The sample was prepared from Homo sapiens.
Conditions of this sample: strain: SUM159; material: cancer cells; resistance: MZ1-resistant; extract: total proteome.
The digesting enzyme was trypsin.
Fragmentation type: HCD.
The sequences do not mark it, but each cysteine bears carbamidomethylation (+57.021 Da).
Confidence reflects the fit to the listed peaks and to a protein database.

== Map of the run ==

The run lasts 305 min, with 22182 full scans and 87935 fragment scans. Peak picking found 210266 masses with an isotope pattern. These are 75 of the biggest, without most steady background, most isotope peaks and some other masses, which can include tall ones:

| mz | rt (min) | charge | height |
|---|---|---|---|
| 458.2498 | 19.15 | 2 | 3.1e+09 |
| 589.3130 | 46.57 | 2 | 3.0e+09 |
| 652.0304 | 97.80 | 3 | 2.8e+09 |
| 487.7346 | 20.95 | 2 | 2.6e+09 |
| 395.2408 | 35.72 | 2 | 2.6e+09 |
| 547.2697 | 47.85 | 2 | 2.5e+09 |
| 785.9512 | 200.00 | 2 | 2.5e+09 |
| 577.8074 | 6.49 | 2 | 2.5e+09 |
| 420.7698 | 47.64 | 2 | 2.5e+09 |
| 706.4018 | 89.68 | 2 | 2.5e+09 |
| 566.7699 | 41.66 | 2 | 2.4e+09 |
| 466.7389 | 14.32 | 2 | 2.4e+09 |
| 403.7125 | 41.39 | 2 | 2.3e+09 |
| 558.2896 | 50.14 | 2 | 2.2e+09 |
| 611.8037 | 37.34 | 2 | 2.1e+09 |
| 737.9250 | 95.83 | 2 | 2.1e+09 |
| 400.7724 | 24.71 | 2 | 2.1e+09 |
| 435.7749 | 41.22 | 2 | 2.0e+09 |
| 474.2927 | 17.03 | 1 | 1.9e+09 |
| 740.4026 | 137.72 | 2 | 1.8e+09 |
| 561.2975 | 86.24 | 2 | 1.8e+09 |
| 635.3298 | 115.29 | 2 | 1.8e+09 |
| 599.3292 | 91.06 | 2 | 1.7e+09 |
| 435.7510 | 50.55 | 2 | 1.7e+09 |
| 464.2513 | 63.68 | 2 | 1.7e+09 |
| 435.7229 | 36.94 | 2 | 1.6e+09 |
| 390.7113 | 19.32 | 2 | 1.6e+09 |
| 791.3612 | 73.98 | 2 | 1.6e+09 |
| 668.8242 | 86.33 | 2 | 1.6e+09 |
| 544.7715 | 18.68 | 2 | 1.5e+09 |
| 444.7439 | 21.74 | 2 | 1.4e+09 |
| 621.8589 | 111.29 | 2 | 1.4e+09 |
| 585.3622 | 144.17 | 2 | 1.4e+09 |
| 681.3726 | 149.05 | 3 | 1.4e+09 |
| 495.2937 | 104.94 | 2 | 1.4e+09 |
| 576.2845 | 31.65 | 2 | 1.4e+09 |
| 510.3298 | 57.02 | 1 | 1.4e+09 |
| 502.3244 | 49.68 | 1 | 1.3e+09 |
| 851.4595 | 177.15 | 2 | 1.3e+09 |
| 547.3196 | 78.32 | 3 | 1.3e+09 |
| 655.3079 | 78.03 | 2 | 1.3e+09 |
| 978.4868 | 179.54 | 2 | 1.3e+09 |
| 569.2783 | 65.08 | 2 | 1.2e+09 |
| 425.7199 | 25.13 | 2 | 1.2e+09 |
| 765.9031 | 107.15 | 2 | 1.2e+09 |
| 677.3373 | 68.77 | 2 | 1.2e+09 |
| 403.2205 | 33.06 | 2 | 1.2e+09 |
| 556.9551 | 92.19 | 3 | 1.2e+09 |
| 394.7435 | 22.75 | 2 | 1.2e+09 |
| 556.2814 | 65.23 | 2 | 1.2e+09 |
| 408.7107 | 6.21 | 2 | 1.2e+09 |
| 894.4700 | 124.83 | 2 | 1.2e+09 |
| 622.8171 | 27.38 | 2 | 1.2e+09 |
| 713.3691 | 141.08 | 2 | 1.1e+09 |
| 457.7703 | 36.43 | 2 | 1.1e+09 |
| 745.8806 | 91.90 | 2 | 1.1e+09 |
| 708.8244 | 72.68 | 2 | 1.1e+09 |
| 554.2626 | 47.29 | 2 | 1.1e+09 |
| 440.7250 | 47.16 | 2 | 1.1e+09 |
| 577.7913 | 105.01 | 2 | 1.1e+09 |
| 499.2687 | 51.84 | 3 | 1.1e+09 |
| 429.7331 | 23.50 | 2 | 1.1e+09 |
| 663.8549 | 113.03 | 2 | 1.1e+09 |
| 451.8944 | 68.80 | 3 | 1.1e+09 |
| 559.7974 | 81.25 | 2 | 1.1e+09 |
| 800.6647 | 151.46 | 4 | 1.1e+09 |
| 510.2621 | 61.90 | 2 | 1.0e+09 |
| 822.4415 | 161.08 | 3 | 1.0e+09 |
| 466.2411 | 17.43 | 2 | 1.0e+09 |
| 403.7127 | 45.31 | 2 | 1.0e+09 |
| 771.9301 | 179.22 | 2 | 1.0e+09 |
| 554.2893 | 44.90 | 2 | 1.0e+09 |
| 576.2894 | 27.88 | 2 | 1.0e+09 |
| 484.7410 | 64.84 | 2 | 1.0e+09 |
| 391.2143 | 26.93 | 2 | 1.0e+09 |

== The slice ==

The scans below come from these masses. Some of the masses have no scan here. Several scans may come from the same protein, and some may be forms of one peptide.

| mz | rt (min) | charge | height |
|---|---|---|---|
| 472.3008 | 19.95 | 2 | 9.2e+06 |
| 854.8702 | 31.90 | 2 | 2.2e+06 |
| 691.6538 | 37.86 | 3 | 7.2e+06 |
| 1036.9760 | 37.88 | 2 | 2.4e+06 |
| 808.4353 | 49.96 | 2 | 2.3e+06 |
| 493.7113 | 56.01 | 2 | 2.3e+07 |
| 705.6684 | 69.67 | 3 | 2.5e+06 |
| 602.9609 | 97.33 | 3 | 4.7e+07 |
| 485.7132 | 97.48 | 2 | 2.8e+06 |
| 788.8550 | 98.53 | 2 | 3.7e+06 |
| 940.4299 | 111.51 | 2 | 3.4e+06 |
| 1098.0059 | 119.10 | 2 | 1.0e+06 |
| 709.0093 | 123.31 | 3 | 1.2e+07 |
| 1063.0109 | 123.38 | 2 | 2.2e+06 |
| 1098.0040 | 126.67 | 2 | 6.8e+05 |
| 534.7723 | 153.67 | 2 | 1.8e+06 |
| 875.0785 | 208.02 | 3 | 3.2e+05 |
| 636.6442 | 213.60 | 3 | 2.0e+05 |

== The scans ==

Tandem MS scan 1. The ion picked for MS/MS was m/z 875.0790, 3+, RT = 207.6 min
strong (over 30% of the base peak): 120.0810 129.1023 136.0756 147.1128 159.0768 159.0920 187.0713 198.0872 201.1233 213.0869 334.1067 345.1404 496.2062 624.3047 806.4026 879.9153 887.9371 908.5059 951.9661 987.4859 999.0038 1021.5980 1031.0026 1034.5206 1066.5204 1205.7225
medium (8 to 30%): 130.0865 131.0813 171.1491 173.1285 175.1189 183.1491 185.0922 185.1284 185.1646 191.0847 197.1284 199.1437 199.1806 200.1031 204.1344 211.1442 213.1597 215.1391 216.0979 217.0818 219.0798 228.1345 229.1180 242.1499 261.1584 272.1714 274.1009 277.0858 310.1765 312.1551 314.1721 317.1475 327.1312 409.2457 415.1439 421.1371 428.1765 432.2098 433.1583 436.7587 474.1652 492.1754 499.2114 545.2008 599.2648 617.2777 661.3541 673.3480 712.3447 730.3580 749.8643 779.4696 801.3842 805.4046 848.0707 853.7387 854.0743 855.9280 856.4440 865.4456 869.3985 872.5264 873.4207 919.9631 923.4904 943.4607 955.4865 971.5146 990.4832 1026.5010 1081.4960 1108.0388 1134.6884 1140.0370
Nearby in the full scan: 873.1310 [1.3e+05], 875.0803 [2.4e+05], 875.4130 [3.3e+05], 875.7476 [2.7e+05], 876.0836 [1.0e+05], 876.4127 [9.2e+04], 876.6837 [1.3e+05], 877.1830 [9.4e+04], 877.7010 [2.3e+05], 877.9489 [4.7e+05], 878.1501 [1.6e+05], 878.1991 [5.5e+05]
Proposed peptides:
1. ASGEM[Oxidation]ASAQYITAALRDLFDSM[Oxidation]DK - fairly high
Protein: Ubiquitin carboxyl-terminal hydrolase 14 (USP14, P54578)
Annotated peaks: 1031.0026 -> y(18)++, 1066.5204 -> y(19)++, 120.0810 -> imm(F), 987.4859 -> y(17)++, 147.1128 -> y(1), 496.2062 -> y(4), 951.9661 -> y(16)++, 136.0756 -> imm(Y), 129.1023 -> y(1)-H2O, 999.0038 -> y(18)-CH4SO++, 198.0872 -> b(3)-H2O, 334.1067 -> GEM[Oxidation] internal, 887.9371 -> y(15)++, 345.1404 -> b(4), 159.0768 -> b(2), 806.4026 -> y(14)++, 1034.5206 -> y(19)-CH4SO++, 130.0865 -> y(1)-NH3, 492.1754 -> b(5), 854.0743 -> parent-CH4SO+++ M+1, 474.1652 -> b(5)-H2O, 955.4865 -> y(17)-CH4SO++, 749.8643 -> y(13)++, 1140.0370 -> y(20)++, 1108.0388 -> y(20)-CH4SO++, 428.1765 -> b(5)-CH4SO, 499.2114 -> b(6)-CH4SO, 216.0979 -> b(3), 274.1009 -> SGE internal, 943.4607 -> y(16)-NH3++, 432.2098 -> y(4)-CH4SO, 853.7387 -> parent-CH4SO+++, 545.2008 -> b(6)-H2O, 919.9631 -> y(16)-CH4SO++, 131.0813 -> a(2), 317.1475 -> a(4), 327.1312 -> b(4)-H2O, 869.3985 -> parent-NH3+++, 421.1371 -> SGEM[Oxidation] internal

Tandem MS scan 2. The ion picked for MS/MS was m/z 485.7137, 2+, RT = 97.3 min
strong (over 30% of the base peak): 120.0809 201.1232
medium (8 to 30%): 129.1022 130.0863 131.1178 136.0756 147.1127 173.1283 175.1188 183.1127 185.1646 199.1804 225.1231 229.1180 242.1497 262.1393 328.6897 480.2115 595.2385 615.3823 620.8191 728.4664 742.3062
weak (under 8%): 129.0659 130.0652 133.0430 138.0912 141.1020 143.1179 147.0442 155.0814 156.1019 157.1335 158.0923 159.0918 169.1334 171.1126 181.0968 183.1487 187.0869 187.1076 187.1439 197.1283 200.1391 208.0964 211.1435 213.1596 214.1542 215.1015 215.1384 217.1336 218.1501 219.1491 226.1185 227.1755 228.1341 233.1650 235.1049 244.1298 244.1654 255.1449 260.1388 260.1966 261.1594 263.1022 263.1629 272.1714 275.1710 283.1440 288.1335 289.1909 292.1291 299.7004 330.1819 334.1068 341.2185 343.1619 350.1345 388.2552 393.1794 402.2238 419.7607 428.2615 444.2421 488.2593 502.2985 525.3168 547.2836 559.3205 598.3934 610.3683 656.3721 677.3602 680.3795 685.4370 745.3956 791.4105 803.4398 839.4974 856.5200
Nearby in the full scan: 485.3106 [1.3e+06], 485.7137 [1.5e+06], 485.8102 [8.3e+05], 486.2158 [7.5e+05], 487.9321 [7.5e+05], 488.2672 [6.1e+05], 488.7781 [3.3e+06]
Proposed peptides:
1. DLFDSMDK - high
Protein: Ubiquitin carboxyl-terminal hydrolase 14 (USP14, P54578)
Annotated peaks: 201.1232 -> a(2), 120.0809 -> imm(F), 742.3062 -> y(6), 129.1022 -> y(1)-H2O, 147.1127 -> y(1), 480.2115 -> y(4), 595.2385 -> y(5), 229.1180 -> b(2), 262.1393 -> y(2), 130.0863 -> y(1)-NH3, 350.1345 -> FDS internal, 393.1794 -> y(3), 244.1298 -> y(2)-H2O, 334.1068 -> DSM internal
Probably mixed in: LQILNLGAK [z=2] - 218.1501 -> y(2), 242.1497 -> b(2), 275.1710 -> y(3), 388.2552 -> y(4), 502.2985 -> y(5), 615.3823 -> y(6), 728.4664 -> y(7), 856.5200 -> y(8)

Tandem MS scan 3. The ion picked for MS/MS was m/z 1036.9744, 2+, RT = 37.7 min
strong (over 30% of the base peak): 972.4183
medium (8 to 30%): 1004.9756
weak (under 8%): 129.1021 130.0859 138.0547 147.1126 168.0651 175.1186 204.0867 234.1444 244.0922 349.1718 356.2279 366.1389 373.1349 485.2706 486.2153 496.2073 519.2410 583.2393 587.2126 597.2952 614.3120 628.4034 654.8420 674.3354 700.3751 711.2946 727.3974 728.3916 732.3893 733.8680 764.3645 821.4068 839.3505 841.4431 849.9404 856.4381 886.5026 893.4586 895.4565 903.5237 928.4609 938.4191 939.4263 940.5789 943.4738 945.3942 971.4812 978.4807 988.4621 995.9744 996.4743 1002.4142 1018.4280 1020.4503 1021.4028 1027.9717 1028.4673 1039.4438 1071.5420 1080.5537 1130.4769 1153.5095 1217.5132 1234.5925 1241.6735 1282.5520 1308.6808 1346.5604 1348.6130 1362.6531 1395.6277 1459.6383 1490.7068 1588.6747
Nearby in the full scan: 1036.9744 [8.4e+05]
Proposed peptides:
1. KINEELESQYQQSM[Oxidation]DSK - high
Protein: Small acidic protein (SMAP, O00193)
Annotated peaks: 1004.9756 -> parent-CH4SO++, 129.1021 -> y(1)-H2O, 234.1444 -> y(2), 1217.5132 -> y(10), 1028.4673 -> parent-NH3++, 583.2393 -> y(5), 856.4381 -> b(7), 1002.4142 -> y(8), 1027.9717 -> parent-H2O++, 727.3974 -> b(6), 1346.5604 -> y(11), 1459.6383 -> y(12), 519.2410 -> y(5)-CH4SO, 839.3505 -> y(7), 349.1718 -> y(3), 147.1126 -> y(1), 1153.5095 -> y(10)-CH4SO, 711.2946 -> y(6), 1490.7068 -> b(12), 614.3120 -> b(5), 1071.5420 -> b(9), 373.1349 -> NEE internal, 486.2153 -> INEE internal, 1362.6531 -> b(11), 496.2073 -> y(4), 1588.6747 -> y(13), 943.4738 -> b(8), 1234.5925 -> b(10), 939.4263 -> y(8)-CH4SO M+1, 1395.6277 -> y(12)-CH4SO, 1130.4769 -> y(9), 1282.5520 -> y(11)-CH4SO, 485.2706 -> b(4), 356.2279 -> b(3), 938.4191 -> y(8)-CH4SO, 130.0859 -> y(1)-NH3

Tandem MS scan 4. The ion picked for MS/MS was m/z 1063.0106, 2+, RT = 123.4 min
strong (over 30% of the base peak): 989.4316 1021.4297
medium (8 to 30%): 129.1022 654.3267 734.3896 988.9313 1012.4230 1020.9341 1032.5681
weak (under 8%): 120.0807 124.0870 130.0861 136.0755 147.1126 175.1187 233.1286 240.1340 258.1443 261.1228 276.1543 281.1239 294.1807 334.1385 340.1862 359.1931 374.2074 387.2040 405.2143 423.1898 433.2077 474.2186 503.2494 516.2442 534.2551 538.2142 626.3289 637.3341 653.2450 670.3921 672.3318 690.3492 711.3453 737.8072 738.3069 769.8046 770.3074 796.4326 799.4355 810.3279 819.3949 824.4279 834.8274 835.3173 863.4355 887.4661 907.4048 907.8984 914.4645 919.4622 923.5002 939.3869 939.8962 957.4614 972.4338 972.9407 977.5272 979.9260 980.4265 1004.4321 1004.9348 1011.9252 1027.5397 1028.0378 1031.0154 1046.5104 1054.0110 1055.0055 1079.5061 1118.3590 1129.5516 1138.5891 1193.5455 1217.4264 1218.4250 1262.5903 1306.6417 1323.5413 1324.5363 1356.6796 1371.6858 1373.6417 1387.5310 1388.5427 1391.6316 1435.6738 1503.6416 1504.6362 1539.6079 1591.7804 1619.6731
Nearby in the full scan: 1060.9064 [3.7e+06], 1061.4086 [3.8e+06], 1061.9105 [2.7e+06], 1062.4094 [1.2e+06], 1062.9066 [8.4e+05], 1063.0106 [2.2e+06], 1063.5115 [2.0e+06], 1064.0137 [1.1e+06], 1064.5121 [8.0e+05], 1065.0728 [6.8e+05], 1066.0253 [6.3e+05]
Proposed peptides:
1. EKFEGVELNTDEPPM[Oxidation]VFK - high
Protein: Ubiquitin carboxyl-terminal hydrolase 14 (USP14, P54578)
Annotated peaks: 734.3896 -> y(6), 129.1022 -> y(1)-H2O, 240.1340 -> b(2)-H2O, 1031.0154 -> parent-CH4SO++, 670.3921 -> y(6)-CH4SO, 147.1126 -> y(1), 258.1443 -> b(2), 405.2143 -> b(3), 294.1807 -> y(2), 1054.0110 -> parent-H2O++, 1193.5455 -> y(10), 1435.6738 -> y(12), 1391.6316 -> b(12), 863.4355 -> y(7), 534.2551 -> b(4), 672.3318 -> b(6)-H2O, 1306.6417 -> y(11), 907.8984 -> b(16)-NH3++, 130.0861 -> y(1)-NH3, 1591.7804 -> y(14), 1129.5516 -> b(10)-H2O, 1262.5903 -> b(11), 1079.5061 -> y(9), 1371.6858 -> y(12)-CH4SO, 819.3949 -> b(7), 914.4645 -> b(8)-H2O, 690.3492 -> b(6), 1046.5104 -> b(9), 516.2442 -> b(4)-H2O, 907.4048 -> b(16)-H2O++, 120.0807 -> imm(F), 637.3341 -> y(5), 387.2040 -> b(3)-H2O, 799.4355 -> y(7)-CH4SO

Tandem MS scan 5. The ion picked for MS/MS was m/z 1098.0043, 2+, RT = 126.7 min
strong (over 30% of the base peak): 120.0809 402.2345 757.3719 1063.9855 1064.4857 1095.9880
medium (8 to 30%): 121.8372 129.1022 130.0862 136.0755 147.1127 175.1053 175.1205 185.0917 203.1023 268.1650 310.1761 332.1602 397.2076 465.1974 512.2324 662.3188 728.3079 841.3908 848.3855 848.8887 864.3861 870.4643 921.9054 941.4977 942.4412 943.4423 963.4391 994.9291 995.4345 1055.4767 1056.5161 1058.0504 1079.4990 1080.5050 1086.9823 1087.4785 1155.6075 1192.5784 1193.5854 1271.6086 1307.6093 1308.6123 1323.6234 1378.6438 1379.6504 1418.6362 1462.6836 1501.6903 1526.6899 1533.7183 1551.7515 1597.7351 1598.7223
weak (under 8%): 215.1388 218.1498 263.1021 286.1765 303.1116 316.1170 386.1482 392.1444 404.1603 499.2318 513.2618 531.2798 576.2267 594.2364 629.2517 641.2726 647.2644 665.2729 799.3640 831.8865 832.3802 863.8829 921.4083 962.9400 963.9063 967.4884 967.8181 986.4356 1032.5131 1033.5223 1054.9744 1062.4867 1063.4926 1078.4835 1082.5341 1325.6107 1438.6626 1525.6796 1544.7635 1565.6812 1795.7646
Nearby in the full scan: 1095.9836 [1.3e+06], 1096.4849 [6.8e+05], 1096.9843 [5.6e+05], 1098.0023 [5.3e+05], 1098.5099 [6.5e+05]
Proposed peptides:
1. NGMTLLM[Oxidation]M[Oxidation]GSADALPEEPSAK - high
Protein: Ubiquitin carboxyl-terminal hydrolase 14 (USP14, P54578)
Annotated peaks: 757.3719 -> y(7), 402.2345 -> y(4), 147.1127 -> y(1), 397.2076 -> DALP internal, 129.1022 -> y(1)-H2O, 130.0862 -> y(1)-NH3, 870.4643 -> y(8), 1271.6086 -> y(13), 1056.5161 -> y(10), 941.4977 -> y(9), 1418.6362 -> y(14), 1501.6903 -> y(15)-CH4SO, 531.2798 -> y(5), 404.1603 -> b(4), 386.1482 -> b(4)-H2O, 303.1116 -> b(3), 1565.6812 -> y(15), 499.2318 -> b(5)-H2O, 513.2618 -> y(5)-H2O, 218.1498 -> y(2)

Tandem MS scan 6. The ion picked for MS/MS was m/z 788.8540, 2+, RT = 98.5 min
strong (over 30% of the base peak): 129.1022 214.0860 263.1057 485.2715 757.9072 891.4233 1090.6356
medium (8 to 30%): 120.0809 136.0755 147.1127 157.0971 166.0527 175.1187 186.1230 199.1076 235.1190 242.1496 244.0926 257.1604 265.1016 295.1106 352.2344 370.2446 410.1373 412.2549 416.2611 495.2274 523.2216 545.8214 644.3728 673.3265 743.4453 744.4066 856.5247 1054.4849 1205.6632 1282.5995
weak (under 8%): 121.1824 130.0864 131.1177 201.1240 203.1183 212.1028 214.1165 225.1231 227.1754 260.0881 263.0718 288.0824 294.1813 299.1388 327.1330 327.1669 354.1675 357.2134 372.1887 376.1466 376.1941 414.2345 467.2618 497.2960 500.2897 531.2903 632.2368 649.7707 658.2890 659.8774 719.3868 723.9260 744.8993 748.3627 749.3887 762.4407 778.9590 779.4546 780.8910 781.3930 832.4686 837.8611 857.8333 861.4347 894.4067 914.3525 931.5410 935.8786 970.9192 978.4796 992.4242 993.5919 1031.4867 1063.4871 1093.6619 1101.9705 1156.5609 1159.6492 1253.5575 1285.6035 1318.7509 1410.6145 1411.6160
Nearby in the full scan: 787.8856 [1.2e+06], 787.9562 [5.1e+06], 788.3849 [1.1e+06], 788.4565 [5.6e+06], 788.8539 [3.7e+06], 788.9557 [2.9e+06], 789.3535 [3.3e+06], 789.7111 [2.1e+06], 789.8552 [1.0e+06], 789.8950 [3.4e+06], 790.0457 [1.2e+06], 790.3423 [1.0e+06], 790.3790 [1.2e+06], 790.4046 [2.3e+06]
Proposed peptides:
1. FM[Oxidation]DLYPCSASELK - fairly high
Protein: Cleavage stimulation factor subunit 3 (CSTF3, Q12996)
Annotated peaks: 129.1022 -> y(1)-H2O, 891.4233 -> y(8), 410.1373 -> b(3), 1054.4849 -> y(9), 120.0809 -> imm(F), 295.1106 -> b(2), 136.0755 -> imm(Y), 1282.5995 -> y(11), 495.2274 -> a(4), 523.2216 -> b(4), 147.1127 -> y(1), 1411.6160 -> y(12)-H2O, 130.0864 -> y(1)-NH3
Probably mixed in: AGKLDPHLVLDQLR [z=2] - 175.1187 -> y(1), 257.1604 -> b(3), 370.2446 -> b(4), 416.2611 -> y(3), 485.2715 -> b(5), 531.2903 -> y(4), 644.3728 -> y(5), 719.3868 -> b(7), 743.4453 -> y(6), 832.4686 -> b(8), 856.5247 -> y(7), 931.5410 -> b(9), 1090.6356 -> y(9), 1159.6492 -> b(11), 1205.6632 -> y(10), 1318.7509 -> y(11)

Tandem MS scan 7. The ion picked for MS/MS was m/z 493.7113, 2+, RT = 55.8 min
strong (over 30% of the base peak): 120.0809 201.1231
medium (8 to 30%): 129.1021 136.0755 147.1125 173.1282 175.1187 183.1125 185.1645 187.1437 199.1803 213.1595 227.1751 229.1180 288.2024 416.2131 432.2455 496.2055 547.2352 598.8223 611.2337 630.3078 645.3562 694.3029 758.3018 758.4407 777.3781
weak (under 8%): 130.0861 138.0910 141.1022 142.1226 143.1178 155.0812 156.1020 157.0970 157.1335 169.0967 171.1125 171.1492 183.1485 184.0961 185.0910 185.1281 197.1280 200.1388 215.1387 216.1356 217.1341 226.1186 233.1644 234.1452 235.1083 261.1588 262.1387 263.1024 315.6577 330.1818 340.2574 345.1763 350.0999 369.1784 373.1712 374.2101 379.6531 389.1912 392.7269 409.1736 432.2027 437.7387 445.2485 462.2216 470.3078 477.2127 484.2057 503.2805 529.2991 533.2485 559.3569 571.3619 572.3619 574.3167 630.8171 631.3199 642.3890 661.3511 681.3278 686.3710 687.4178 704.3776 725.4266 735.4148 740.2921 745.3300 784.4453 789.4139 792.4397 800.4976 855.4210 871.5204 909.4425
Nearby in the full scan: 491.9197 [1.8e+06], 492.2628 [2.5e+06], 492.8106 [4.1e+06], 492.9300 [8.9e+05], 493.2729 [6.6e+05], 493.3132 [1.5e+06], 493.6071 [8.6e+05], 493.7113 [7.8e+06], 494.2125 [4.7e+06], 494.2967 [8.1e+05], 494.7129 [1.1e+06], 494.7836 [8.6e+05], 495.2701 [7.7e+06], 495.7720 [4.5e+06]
Compared with scan 2, this peptide measures about 16.00 Da heavier. Shared peaks include that scan's b(2), y(1) and y(2). Moved by the same mass: that scan's y(3) to 409.1736, y(4) to 496.2055, y(5) to 611.2337, y(6) to 758.3018.
Proposed peptides:
1. DLFDSM[Oxidation]DK - high
Protein: Ubiquitin carboxyl-terminal hydrolase 14 (USP14, P54578)
Annotated peaks: 201.1231 -> a(2), 120.0809 -> imm(F), 758.3018 -> y(6), 694.3029 -> y(6)-CH4SO, 611.2337 -> y(5), 229.1180 -> b(2), 496.2055 -> y(4), 129.1021 -> y(1)-H2O, 147.1125 -> y(1), 547.2352 -> y(5)-CH4SO, 262.1387 -> y(2), 130.0861 -> y(1)-NH3, 345.1763 -> y(3)-CH4SO, 350.0999 -> DSM[Oxidation] internal, 379.6531 -> y(6)++, 740.2921 -> y(6)-H2O, 409.1736 -> y(3)

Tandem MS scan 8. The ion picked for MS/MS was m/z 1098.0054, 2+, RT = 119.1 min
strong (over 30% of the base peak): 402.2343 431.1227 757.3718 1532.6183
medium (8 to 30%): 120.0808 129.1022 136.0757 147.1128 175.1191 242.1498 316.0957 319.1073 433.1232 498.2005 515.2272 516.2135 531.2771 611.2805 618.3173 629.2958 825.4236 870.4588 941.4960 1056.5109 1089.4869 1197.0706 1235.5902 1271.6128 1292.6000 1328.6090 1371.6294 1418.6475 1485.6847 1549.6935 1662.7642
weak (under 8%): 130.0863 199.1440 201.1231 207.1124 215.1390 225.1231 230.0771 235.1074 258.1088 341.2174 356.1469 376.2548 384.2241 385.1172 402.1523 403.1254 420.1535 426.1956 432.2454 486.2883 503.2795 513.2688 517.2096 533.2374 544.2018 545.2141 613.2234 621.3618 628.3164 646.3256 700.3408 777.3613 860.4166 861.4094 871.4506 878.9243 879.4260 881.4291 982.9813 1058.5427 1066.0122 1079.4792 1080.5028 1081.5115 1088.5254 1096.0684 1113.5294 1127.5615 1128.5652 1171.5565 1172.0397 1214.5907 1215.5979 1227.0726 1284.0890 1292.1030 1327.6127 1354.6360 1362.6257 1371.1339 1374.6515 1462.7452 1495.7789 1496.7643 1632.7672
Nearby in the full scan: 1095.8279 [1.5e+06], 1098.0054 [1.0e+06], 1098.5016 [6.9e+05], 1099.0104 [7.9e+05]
Same precursor as scan 5, but 8 min earlier. A modification may sit on another residue here, which would move the fragments between the two sites. Recurring here: scan 5's y(4), y(5), y(7), y(8), y(9), y(10), y(13) and y(14).
Proposed peptides:
1. NGM[Oxidation]TLLMM[Oxidation]GSADALPEEPSAK - high
Protein: Ubiquitin carboxyl-terminal hydrolase 14 (USP14, P54578)
Annotated peaks: 757.3718 -> y(7), 402.2343 -> y(4), 1271.6128 -> y(13), 1549.6935 -> y(15), 129.1022 -> y(1)-H2O, 515.2272 -> b(5)-H2O, 147.1128 -> y(1), 516.2135 -> b(5)-NH3, 1418.6475 -> y(14), 531.2771 -> y(5), 870.4588 -> y(8), 1089.4869 -> parent-NH3++, 1056.5109 -> y(10), 941.4960 -> y(9), 319.1073 -> b(3), 1662.7642 -> y(16), 1485.6847 -> y(15)-CH4SO, 629.2958 -> b(6)-NH3, 628.3164 -> b(6)-H2O, 1128.5652 -> y(11) M+1, 513.2688 -> y(5)-H2O, 879.4260 -> y(17)-H2O++, 533.2374 -> b(5), 130.0863 -> y(1)-NH3, 646.3256 -> b(6), 777.3613 -> b(7), 1066.0122 -> parent-CH4SO++, 356.1469 -> PEE internal, 420.1535 -> b(4), 403.1254 -> b(4)-NH3, 1215.5979 -> y(12) M+1, 1127.5615 -> y(11), 201.1231 -> y(2)-NH3, 1214.5907 -> y(12), 215.1390 -> TL internal, 384.2241 -> y(4)-H2O, 258.1088 -> ADA internal

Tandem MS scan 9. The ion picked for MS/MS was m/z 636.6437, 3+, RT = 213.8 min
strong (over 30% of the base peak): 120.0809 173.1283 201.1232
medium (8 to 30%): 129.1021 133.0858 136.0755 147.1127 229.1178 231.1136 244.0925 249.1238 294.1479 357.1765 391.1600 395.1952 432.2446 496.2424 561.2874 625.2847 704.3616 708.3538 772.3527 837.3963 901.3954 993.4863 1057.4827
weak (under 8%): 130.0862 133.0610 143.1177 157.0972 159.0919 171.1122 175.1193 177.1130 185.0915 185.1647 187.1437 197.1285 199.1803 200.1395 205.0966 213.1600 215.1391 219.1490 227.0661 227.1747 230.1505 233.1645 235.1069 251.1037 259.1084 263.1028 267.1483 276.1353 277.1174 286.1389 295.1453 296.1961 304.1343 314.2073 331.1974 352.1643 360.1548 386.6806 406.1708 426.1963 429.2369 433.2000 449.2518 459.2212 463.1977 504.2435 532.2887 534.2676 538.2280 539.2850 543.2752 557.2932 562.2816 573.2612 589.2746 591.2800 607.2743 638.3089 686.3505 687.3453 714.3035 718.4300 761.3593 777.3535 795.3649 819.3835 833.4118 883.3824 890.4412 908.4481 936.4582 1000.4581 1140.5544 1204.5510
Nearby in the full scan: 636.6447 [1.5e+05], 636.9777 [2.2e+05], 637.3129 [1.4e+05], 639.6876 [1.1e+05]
Proposed peptides:
1. SLIDQFFGVEFETTM[Oxidation]K - high
Protein: Ubiquitin carboxyl-terminal hydrolase 14 (USP14, P54578)
Annotated peaks: 120.0809 -> imm(F), 173.1283 -> a(2), 201.1232 -> b(2), 772.3527 -> y(6), 496.2424 -> y(4), 129.1021 -> y(1)-H2O, 901.3954 -> y(7), 708.3538 -> y(6)-CH4SO, 244.0925 -> DQ internal, 625.2847 -> y(5), 837.3963 -> y(7)-CH4SO, 294.1479 -> y(2), 395.1952 -> y(3), 432.2446 -> y(4)-CH4SO, 1057.4827 -> y(9), 357.1765 -> IDQ internal, 147.1127 -> y(1), 704.3616 -> b(6), 993.4863 -> y(9)-CH4SO, 561.2874 -> y(5)-CH4SO, 229.1178 -> ID internal, 249.1238 -> EF-CO internal, 391.1600 -> DQF internal, 277.1174 -> EF internal, 157.0972 -> GV internal, 883.3824 -> y(7)-H2O, 557.2932 -> b(5), 908.4481 -> b(8), 607.2743 -> y(5)-H2O, 331.1974 -> y(3)-CH4SO, 276.1353 -> y(2)-H2O, 295.1453 -> FF internal, 259.1084 -> EF-H2O internal, 130.0862 -> y(1)-NH3, 314.2073 -> b(3), 267.1483 -> FF-CO internal, 686.3505 -> b(6)-H2O, 890.4412 -> b(8)-H2O, 230.1505 -> y(2)-CH4SO, 386.6806 -> y(6)++, 286.1389 -> GVE internal, 1204.5510 -> y(10), 199.1803 -> LI-CO internal, 504.2435 -> IDQF internal, 429.2369 -> b(4), 539.2850 -> b(5)-H2O, 1140.5544 -> y(10)-CH4SO, 538.2280 -> DQFF internal, 833.4118 -> b(7)-H2O, 1000.4581 -> y(8), 227.1747 -> LI internal, 205.0966 -> FG internal, 352.1643 -> FFG internal, 296.1961 -> b(3)-H2O

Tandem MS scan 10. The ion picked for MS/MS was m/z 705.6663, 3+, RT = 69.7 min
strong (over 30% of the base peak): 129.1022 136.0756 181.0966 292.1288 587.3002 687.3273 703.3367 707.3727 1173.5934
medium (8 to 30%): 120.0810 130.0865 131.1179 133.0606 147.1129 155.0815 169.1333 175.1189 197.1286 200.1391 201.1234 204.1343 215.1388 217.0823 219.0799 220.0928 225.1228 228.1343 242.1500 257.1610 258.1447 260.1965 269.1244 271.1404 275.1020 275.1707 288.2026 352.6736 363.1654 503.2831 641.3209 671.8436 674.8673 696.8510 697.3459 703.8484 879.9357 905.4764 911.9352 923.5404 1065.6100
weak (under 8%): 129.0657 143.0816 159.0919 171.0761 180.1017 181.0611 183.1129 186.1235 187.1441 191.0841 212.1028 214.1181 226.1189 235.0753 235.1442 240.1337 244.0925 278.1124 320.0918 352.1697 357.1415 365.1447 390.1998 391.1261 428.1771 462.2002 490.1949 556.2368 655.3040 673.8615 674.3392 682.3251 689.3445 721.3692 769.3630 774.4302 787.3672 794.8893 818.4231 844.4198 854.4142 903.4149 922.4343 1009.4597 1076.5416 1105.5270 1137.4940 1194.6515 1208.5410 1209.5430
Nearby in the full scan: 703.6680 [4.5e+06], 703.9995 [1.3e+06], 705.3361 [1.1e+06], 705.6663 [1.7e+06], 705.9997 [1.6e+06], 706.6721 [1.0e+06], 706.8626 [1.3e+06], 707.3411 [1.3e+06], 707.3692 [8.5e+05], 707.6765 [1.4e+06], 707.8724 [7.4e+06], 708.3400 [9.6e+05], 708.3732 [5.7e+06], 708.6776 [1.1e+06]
Proposed peptides:
1. YQAYM[Oxidation]SNLESHSAILDQK with an M+1 precursor - high
Protein: Kinetochore protein NDC80 homolog (NDC80, O14777)
Annotated peaks: 136.0756 -> imm(Y), 129.1022 -> y(1)-H2O, 292.1288 -> b(2), 147.1129 -> y(1), 275.1707 -> y(2), 258.1447 -> y(2)-NH3, 130.0865 -> y(1)-NH3, 911.9352 -> y(16)++, 363.1654 -> b(3), 275.1020 -> b(2)-NH3, 879.9357 -> y(16)-CH4SO++, 503.2831 -> y(4), 257.1610 -> y(2)-H2O, 390.1998 -> y(3), 462.2002 -> M[Oxidation]SNL internal, 721.3692 -> y(13)++, 774.4302 -> y(7), 903.4149 -> y(16)-NH3++, 794.8893 -> y(14)++

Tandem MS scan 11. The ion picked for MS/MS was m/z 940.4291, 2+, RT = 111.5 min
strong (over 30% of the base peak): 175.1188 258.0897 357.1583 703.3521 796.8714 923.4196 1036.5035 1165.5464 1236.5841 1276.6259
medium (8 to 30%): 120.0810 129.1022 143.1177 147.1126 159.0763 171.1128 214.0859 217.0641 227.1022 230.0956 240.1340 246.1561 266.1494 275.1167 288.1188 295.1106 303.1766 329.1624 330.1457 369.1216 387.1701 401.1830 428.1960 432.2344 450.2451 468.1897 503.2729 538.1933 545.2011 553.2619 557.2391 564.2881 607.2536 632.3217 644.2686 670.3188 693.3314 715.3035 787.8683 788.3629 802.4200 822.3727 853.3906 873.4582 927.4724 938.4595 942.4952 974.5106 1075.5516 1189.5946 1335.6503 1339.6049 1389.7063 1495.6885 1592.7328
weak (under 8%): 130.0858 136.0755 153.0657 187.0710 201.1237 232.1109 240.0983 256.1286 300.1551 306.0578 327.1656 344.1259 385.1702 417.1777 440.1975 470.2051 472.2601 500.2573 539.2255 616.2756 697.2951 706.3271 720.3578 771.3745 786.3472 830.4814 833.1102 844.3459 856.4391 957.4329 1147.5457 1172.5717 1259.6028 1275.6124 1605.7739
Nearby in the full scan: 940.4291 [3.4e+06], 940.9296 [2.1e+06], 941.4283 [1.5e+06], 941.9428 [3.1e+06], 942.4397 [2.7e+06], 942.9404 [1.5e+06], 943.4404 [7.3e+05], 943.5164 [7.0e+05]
Proposed peptides:
1. TGEPCVAELTEENFQR - high
Protein: ELKS/Rab6-interacting/CAST family member 1 (ERC1, Q8IUD2)
Annotated peaks: 1236.5841 -> y(10), 796.8714 -> y(13)++, 258.0897 -> PC internal, 923.4196 -> y(7), 357.1583 -> PCV internal, 1165.5464 -> y(9), 1036.5035 -> y(8), 175.1188 -> y(1), 1335.6503 -> y(11), 822.3727 -> y(6), 159.0763 -> b(2), 428.1960 -> PCVA internal, 564.2881 -> y(4), 557.2391 -> PCVAE internal, 230.0956 -> PC-CO internal, 644.2686 -> b(6), 693.3314 -> y(5), 288.1188 -> b(3), 143.1177 -> VA-CO internal, 1592.7328 -> y(13), 670.3188 -> PCVAEL internal, 120.0810 -> imm(F), 788.3629 -> y(13)-NH3++, 303.1766 -> y(2), 432.2344 -> y(3)-H2O, 787.8683 -> y(13)-H2O++, 715.3035 -> b(7), 171.1128 -> VA internal, 545.2011 -> b(5), 1495.6885 -> y(12), 450.2451 -> y(3), 227.1022 -> EP internal, 300.1551 -> VAE internal, 616.2756 -> a(6), 187.0710 -> GE internal, 844.3459 -> b(8), 1147.5457 -> y(9)-H2O, 697.2951 -> b(7)-H2O, 957.4329 -> b(9), 385.1702 -> b(4)

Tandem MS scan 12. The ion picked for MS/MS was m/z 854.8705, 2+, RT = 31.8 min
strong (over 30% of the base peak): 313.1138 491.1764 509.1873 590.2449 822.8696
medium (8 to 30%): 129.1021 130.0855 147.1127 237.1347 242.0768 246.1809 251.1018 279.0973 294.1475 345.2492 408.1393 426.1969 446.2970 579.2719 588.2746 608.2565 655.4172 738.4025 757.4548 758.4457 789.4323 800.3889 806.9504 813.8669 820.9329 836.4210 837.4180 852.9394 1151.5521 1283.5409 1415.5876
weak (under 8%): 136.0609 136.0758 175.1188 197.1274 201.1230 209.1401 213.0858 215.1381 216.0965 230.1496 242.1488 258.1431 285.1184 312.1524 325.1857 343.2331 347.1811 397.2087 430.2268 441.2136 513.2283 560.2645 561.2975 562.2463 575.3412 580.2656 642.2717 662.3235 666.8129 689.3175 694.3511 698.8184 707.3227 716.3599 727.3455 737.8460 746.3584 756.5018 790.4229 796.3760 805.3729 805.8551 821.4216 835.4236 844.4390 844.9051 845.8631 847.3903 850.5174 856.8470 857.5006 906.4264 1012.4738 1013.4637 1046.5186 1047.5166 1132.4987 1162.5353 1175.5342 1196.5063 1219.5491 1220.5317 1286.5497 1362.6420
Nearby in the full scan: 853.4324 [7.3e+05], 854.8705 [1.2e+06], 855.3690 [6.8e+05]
Proposed peptides:
1. SN[Ammonia-loss]GALSTEEREEEM[Oxidation]K - medium
Protein: ELKS/Rab6-interacting/CAST family member 1 (ERC1, Q8IUD2), if the peptide is right
Annotated peaks: 822.8696 -> parent-CH4SO++, 590.2449 -> y(9)-NH3++, 313.1138 -> b(4), 129.1021 -> y(1)-H2O, 147.1127 -> y(1), 242.0768 -> b(3), 294.1475 -> y(2), 426.1969 -> b(5), 1415.5876 -> b(13), 1283.5409 -> y(10), 130.0855 -> y(1)-NH3, 230.1496 -> y(2)-CH4SO, 845.8631 -> parent-H2O++, 1219.5491 -> y(10)-CH4SO, 1286.5497 -> b(12), 1196.5063 -> y(9), 698.8184 -> y(11)++, 642.2717 -> y(10)++, 285.1184 -> a(4), 666.8129 -> y(11)-CH4SO++, 242.1488 -> GAL internal, 513.2283 -> b(6)

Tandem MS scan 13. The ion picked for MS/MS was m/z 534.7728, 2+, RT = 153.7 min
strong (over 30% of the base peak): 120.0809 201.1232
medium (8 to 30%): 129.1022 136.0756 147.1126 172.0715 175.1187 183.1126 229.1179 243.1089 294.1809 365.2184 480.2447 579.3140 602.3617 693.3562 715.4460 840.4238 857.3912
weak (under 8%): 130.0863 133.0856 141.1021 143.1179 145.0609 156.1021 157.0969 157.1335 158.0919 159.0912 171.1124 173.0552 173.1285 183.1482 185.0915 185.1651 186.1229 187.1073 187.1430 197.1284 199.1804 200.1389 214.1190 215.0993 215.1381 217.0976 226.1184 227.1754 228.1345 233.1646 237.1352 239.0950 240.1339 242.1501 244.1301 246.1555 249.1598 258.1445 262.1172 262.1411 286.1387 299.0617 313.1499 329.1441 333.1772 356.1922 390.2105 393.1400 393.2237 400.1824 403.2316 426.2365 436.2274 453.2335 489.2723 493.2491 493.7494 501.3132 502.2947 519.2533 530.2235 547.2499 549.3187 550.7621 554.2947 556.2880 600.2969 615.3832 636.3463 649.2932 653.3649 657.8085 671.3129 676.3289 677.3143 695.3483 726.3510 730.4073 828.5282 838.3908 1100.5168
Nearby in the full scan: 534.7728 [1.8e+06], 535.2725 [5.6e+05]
Proposed peptides:
1. DLFNVDAFK - high
Protein: Kinetochore protein NDC80 homolog (NDC80, O14777)
Annotated peaks: 201.1232 -> a(2), 120.0809 -> imm(F), 840.4238 -> y(7), 229.1179 -> b(2), 693.3562 -> y(6), 129.1022 -> y(1)-H2O, 147.1126 -> y(1), 579.3140 -> y(5), 480.2447 -> y(4), 365.2184 -> y(3), 294.1809 -> y(2), 262.1172 -> FN internal, 130.0863 -> y(1)-NH3, 400.1824 -> NVDA internal, 286.1387 -> VDA internal, 676.3289 -> y(6)-NH3, 214.1190 -> NV internal, 329.1441 -> NVD internal, 186.1229 -> NV-CO internal
Probably mixed in: SPAGLQVLNDYLADK [z=3] - 185.0915 -> b(2), 262.1411 -> y(2), 313.1499 -> b(4), 333.1772 -> y(3), 426.2365 -> b(5), 554.2947 -> b(6), 653.3649 -> b(7), 838.3908 -> y(7)

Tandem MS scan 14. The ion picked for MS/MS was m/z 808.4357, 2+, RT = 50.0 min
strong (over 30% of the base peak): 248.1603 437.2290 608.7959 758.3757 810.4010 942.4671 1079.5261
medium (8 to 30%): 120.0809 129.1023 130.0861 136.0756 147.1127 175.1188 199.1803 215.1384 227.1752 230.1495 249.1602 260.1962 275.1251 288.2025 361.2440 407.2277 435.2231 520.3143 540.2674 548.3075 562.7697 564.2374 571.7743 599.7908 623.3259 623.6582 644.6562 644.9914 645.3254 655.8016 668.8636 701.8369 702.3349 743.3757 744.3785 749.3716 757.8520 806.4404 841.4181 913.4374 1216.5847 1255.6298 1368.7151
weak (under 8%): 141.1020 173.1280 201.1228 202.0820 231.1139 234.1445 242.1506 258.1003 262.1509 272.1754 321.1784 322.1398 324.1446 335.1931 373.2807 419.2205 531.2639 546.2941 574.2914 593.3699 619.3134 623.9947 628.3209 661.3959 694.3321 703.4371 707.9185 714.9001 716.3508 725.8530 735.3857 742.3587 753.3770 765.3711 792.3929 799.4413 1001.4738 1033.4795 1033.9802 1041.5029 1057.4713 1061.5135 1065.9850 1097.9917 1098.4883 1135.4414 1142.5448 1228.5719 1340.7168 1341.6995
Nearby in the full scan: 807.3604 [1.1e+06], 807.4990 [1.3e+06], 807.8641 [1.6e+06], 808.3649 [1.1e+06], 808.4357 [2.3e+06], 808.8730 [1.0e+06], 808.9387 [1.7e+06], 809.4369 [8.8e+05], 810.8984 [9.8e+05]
Proposed peptides:
1. SNPLRTEDQTLITK - high
Protein: Cleavage stimulation factor subunit 3 (CSTF3, Q12996)
Annotated peaks: 248.1603 -> y(2), 129.1023 -> y(1)-H2O, 147.1127 -> y(1), 1255.6298 -> b(11), 1368.7151 -> b(12), 361.2440 -> y(3), 571.7743 -> b(10)++, 562.7697 -> b(10)-H2O++, 913.4374 -> b(8), 130.0861 -> y(1)-NH3, 230.1495 -> y(2)-H2O, 735.3857 -> b(13)++, 799.4413 -> parent-H2O++, 1142.5448 -> b(10), 703.4371 -> y(6), 619.3134 -> b(11)-H2O++, 1340.7168 -> a(12), 628.3209 -> b(11)++, 202.0820 -> b(2), 1041.5029 -> b(9)

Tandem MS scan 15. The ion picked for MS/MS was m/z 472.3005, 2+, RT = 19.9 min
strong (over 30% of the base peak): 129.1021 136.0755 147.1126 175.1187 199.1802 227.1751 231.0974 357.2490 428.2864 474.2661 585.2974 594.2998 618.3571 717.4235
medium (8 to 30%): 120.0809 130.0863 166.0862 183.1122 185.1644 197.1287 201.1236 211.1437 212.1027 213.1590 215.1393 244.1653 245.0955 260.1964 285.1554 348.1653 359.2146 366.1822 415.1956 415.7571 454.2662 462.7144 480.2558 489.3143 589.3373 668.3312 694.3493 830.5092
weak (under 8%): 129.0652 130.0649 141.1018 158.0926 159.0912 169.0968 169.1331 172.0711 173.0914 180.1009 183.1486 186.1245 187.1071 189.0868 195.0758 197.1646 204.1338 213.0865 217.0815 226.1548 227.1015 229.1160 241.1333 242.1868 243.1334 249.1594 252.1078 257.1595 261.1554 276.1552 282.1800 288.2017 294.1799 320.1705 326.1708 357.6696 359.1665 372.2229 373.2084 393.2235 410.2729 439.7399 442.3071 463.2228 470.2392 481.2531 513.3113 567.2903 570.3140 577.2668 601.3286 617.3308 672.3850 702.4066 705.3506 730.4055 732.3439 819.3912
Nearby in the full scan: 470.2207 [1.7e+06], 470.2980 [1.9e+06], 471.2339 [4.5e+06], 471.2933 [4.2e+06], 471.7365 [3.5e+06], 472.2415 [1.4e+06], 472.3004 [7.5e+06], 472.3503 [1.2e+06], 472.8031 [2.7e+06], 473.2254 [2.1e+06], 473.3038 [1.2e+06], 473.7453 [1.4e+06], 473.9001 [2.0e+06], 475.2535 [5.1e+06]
Proposed peptides:
1. LLVESVRK - high
Protein: CAP-Gly domain-containing linker protein 2 (CLIP2, Q9UDT6)
Annotated peaks: 717.4235 -> y(6), 199.1802 -> a(2), 129.1021 -> y(1)-H2O, 618.3571 -> y(5), 227.1751 -> b(2), 147.1126 -> y(1), 489.3143 -> y(4), 359.2146 -> y(6)++, 130.0863 -> y(1)-NH3, 830.5092 -> y(7), 415.7571 -> y(7)++, 601.3286 -> y(5)-NH3

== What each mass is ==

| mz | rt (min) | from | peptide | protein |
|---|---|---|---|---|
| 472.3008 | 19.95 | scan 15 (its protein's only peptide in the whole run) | LLVESVRK | CLIP2 (rests on one peptide) |
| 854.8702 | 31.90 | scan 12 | SN[Ammonia-loss]GALSTEEREEEM[Oxidation]K (uncertain) | ERC1, if the peptide is right |
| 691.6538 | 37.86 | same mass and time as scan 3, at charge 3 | KINEELESQYQQSM[Oxidation]DSK | SMAP |
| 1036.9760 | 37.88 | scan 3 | KINEELESQYQQSM[Oxidation]DSK | SMAP |
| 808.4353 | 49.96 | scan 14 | SNPLRTEDQTLITK | CSTF3 |
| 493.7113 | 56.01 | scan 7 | DLFDSM[Oxidation]DK | USP14 |
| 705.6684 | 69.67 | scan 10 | YQAYM[Oxidation]SNLESHSAILDQK with an M+1 precursor | NDC80 |
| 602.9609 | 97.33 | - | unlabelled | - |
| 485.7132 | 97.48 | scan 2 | DLFDSMDK | USP14 |
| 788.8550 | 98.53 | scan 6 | FM[Oxidation]DLYPCSASELK | CSTF3 |
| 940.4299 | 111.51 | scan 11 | TGEPCVAELTEENFQR | ERC1 |
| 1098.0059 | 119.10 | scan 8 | NGM[Oxidation]TLLMM[Oxidation]GSADALPEEPSAK | USP14 |
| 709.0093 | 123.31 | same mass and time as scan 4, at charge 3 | EKFEGVELNTDEPPM[Oxidation]VFK | USP14 |
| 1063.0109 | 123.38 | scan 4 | EKFEGVELNTDEPPM[Oxidation]VFK | USP14 |
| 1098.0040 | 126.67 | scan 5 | NGMTLLM[Oxidation]M[Oxidation]GSADALPEEPSAK | USP14 |
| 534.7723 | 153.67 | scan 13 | DLFNVDAFK | NDC80 |
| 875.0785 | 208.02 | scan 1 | ASGEM[Oxidation]ASAQYITAALRDLFDSM[Oxidation]DK | USP14 |
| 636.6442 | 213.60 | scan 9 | SLIDQFFGVEFETTM[Oxidation]K | USP14 |

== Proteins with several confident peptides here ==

- Scans 1, 2, 4, 5, 7, 8 and 9: 5 peptides of Ubiquitin carboxyl-terminal hydrolase 14 (USP14, P54578). These scans cover residues 13-30, 65-85, 142-165 and 241-256 of its 494 residues.
- Scans 6 and 14: 2 peptides of Cleavage stimulation factor subunit 3 (CSTF3, Q12996). These scans cover residues 261-274 and 530-542 of its 717 residues.
- Scans 10 and 13: 2 peptides of Kinetochore protein NDC80 homolog (NDC80, O14777). These scans cover residues 256-264 and 310-327 of its 642 residues.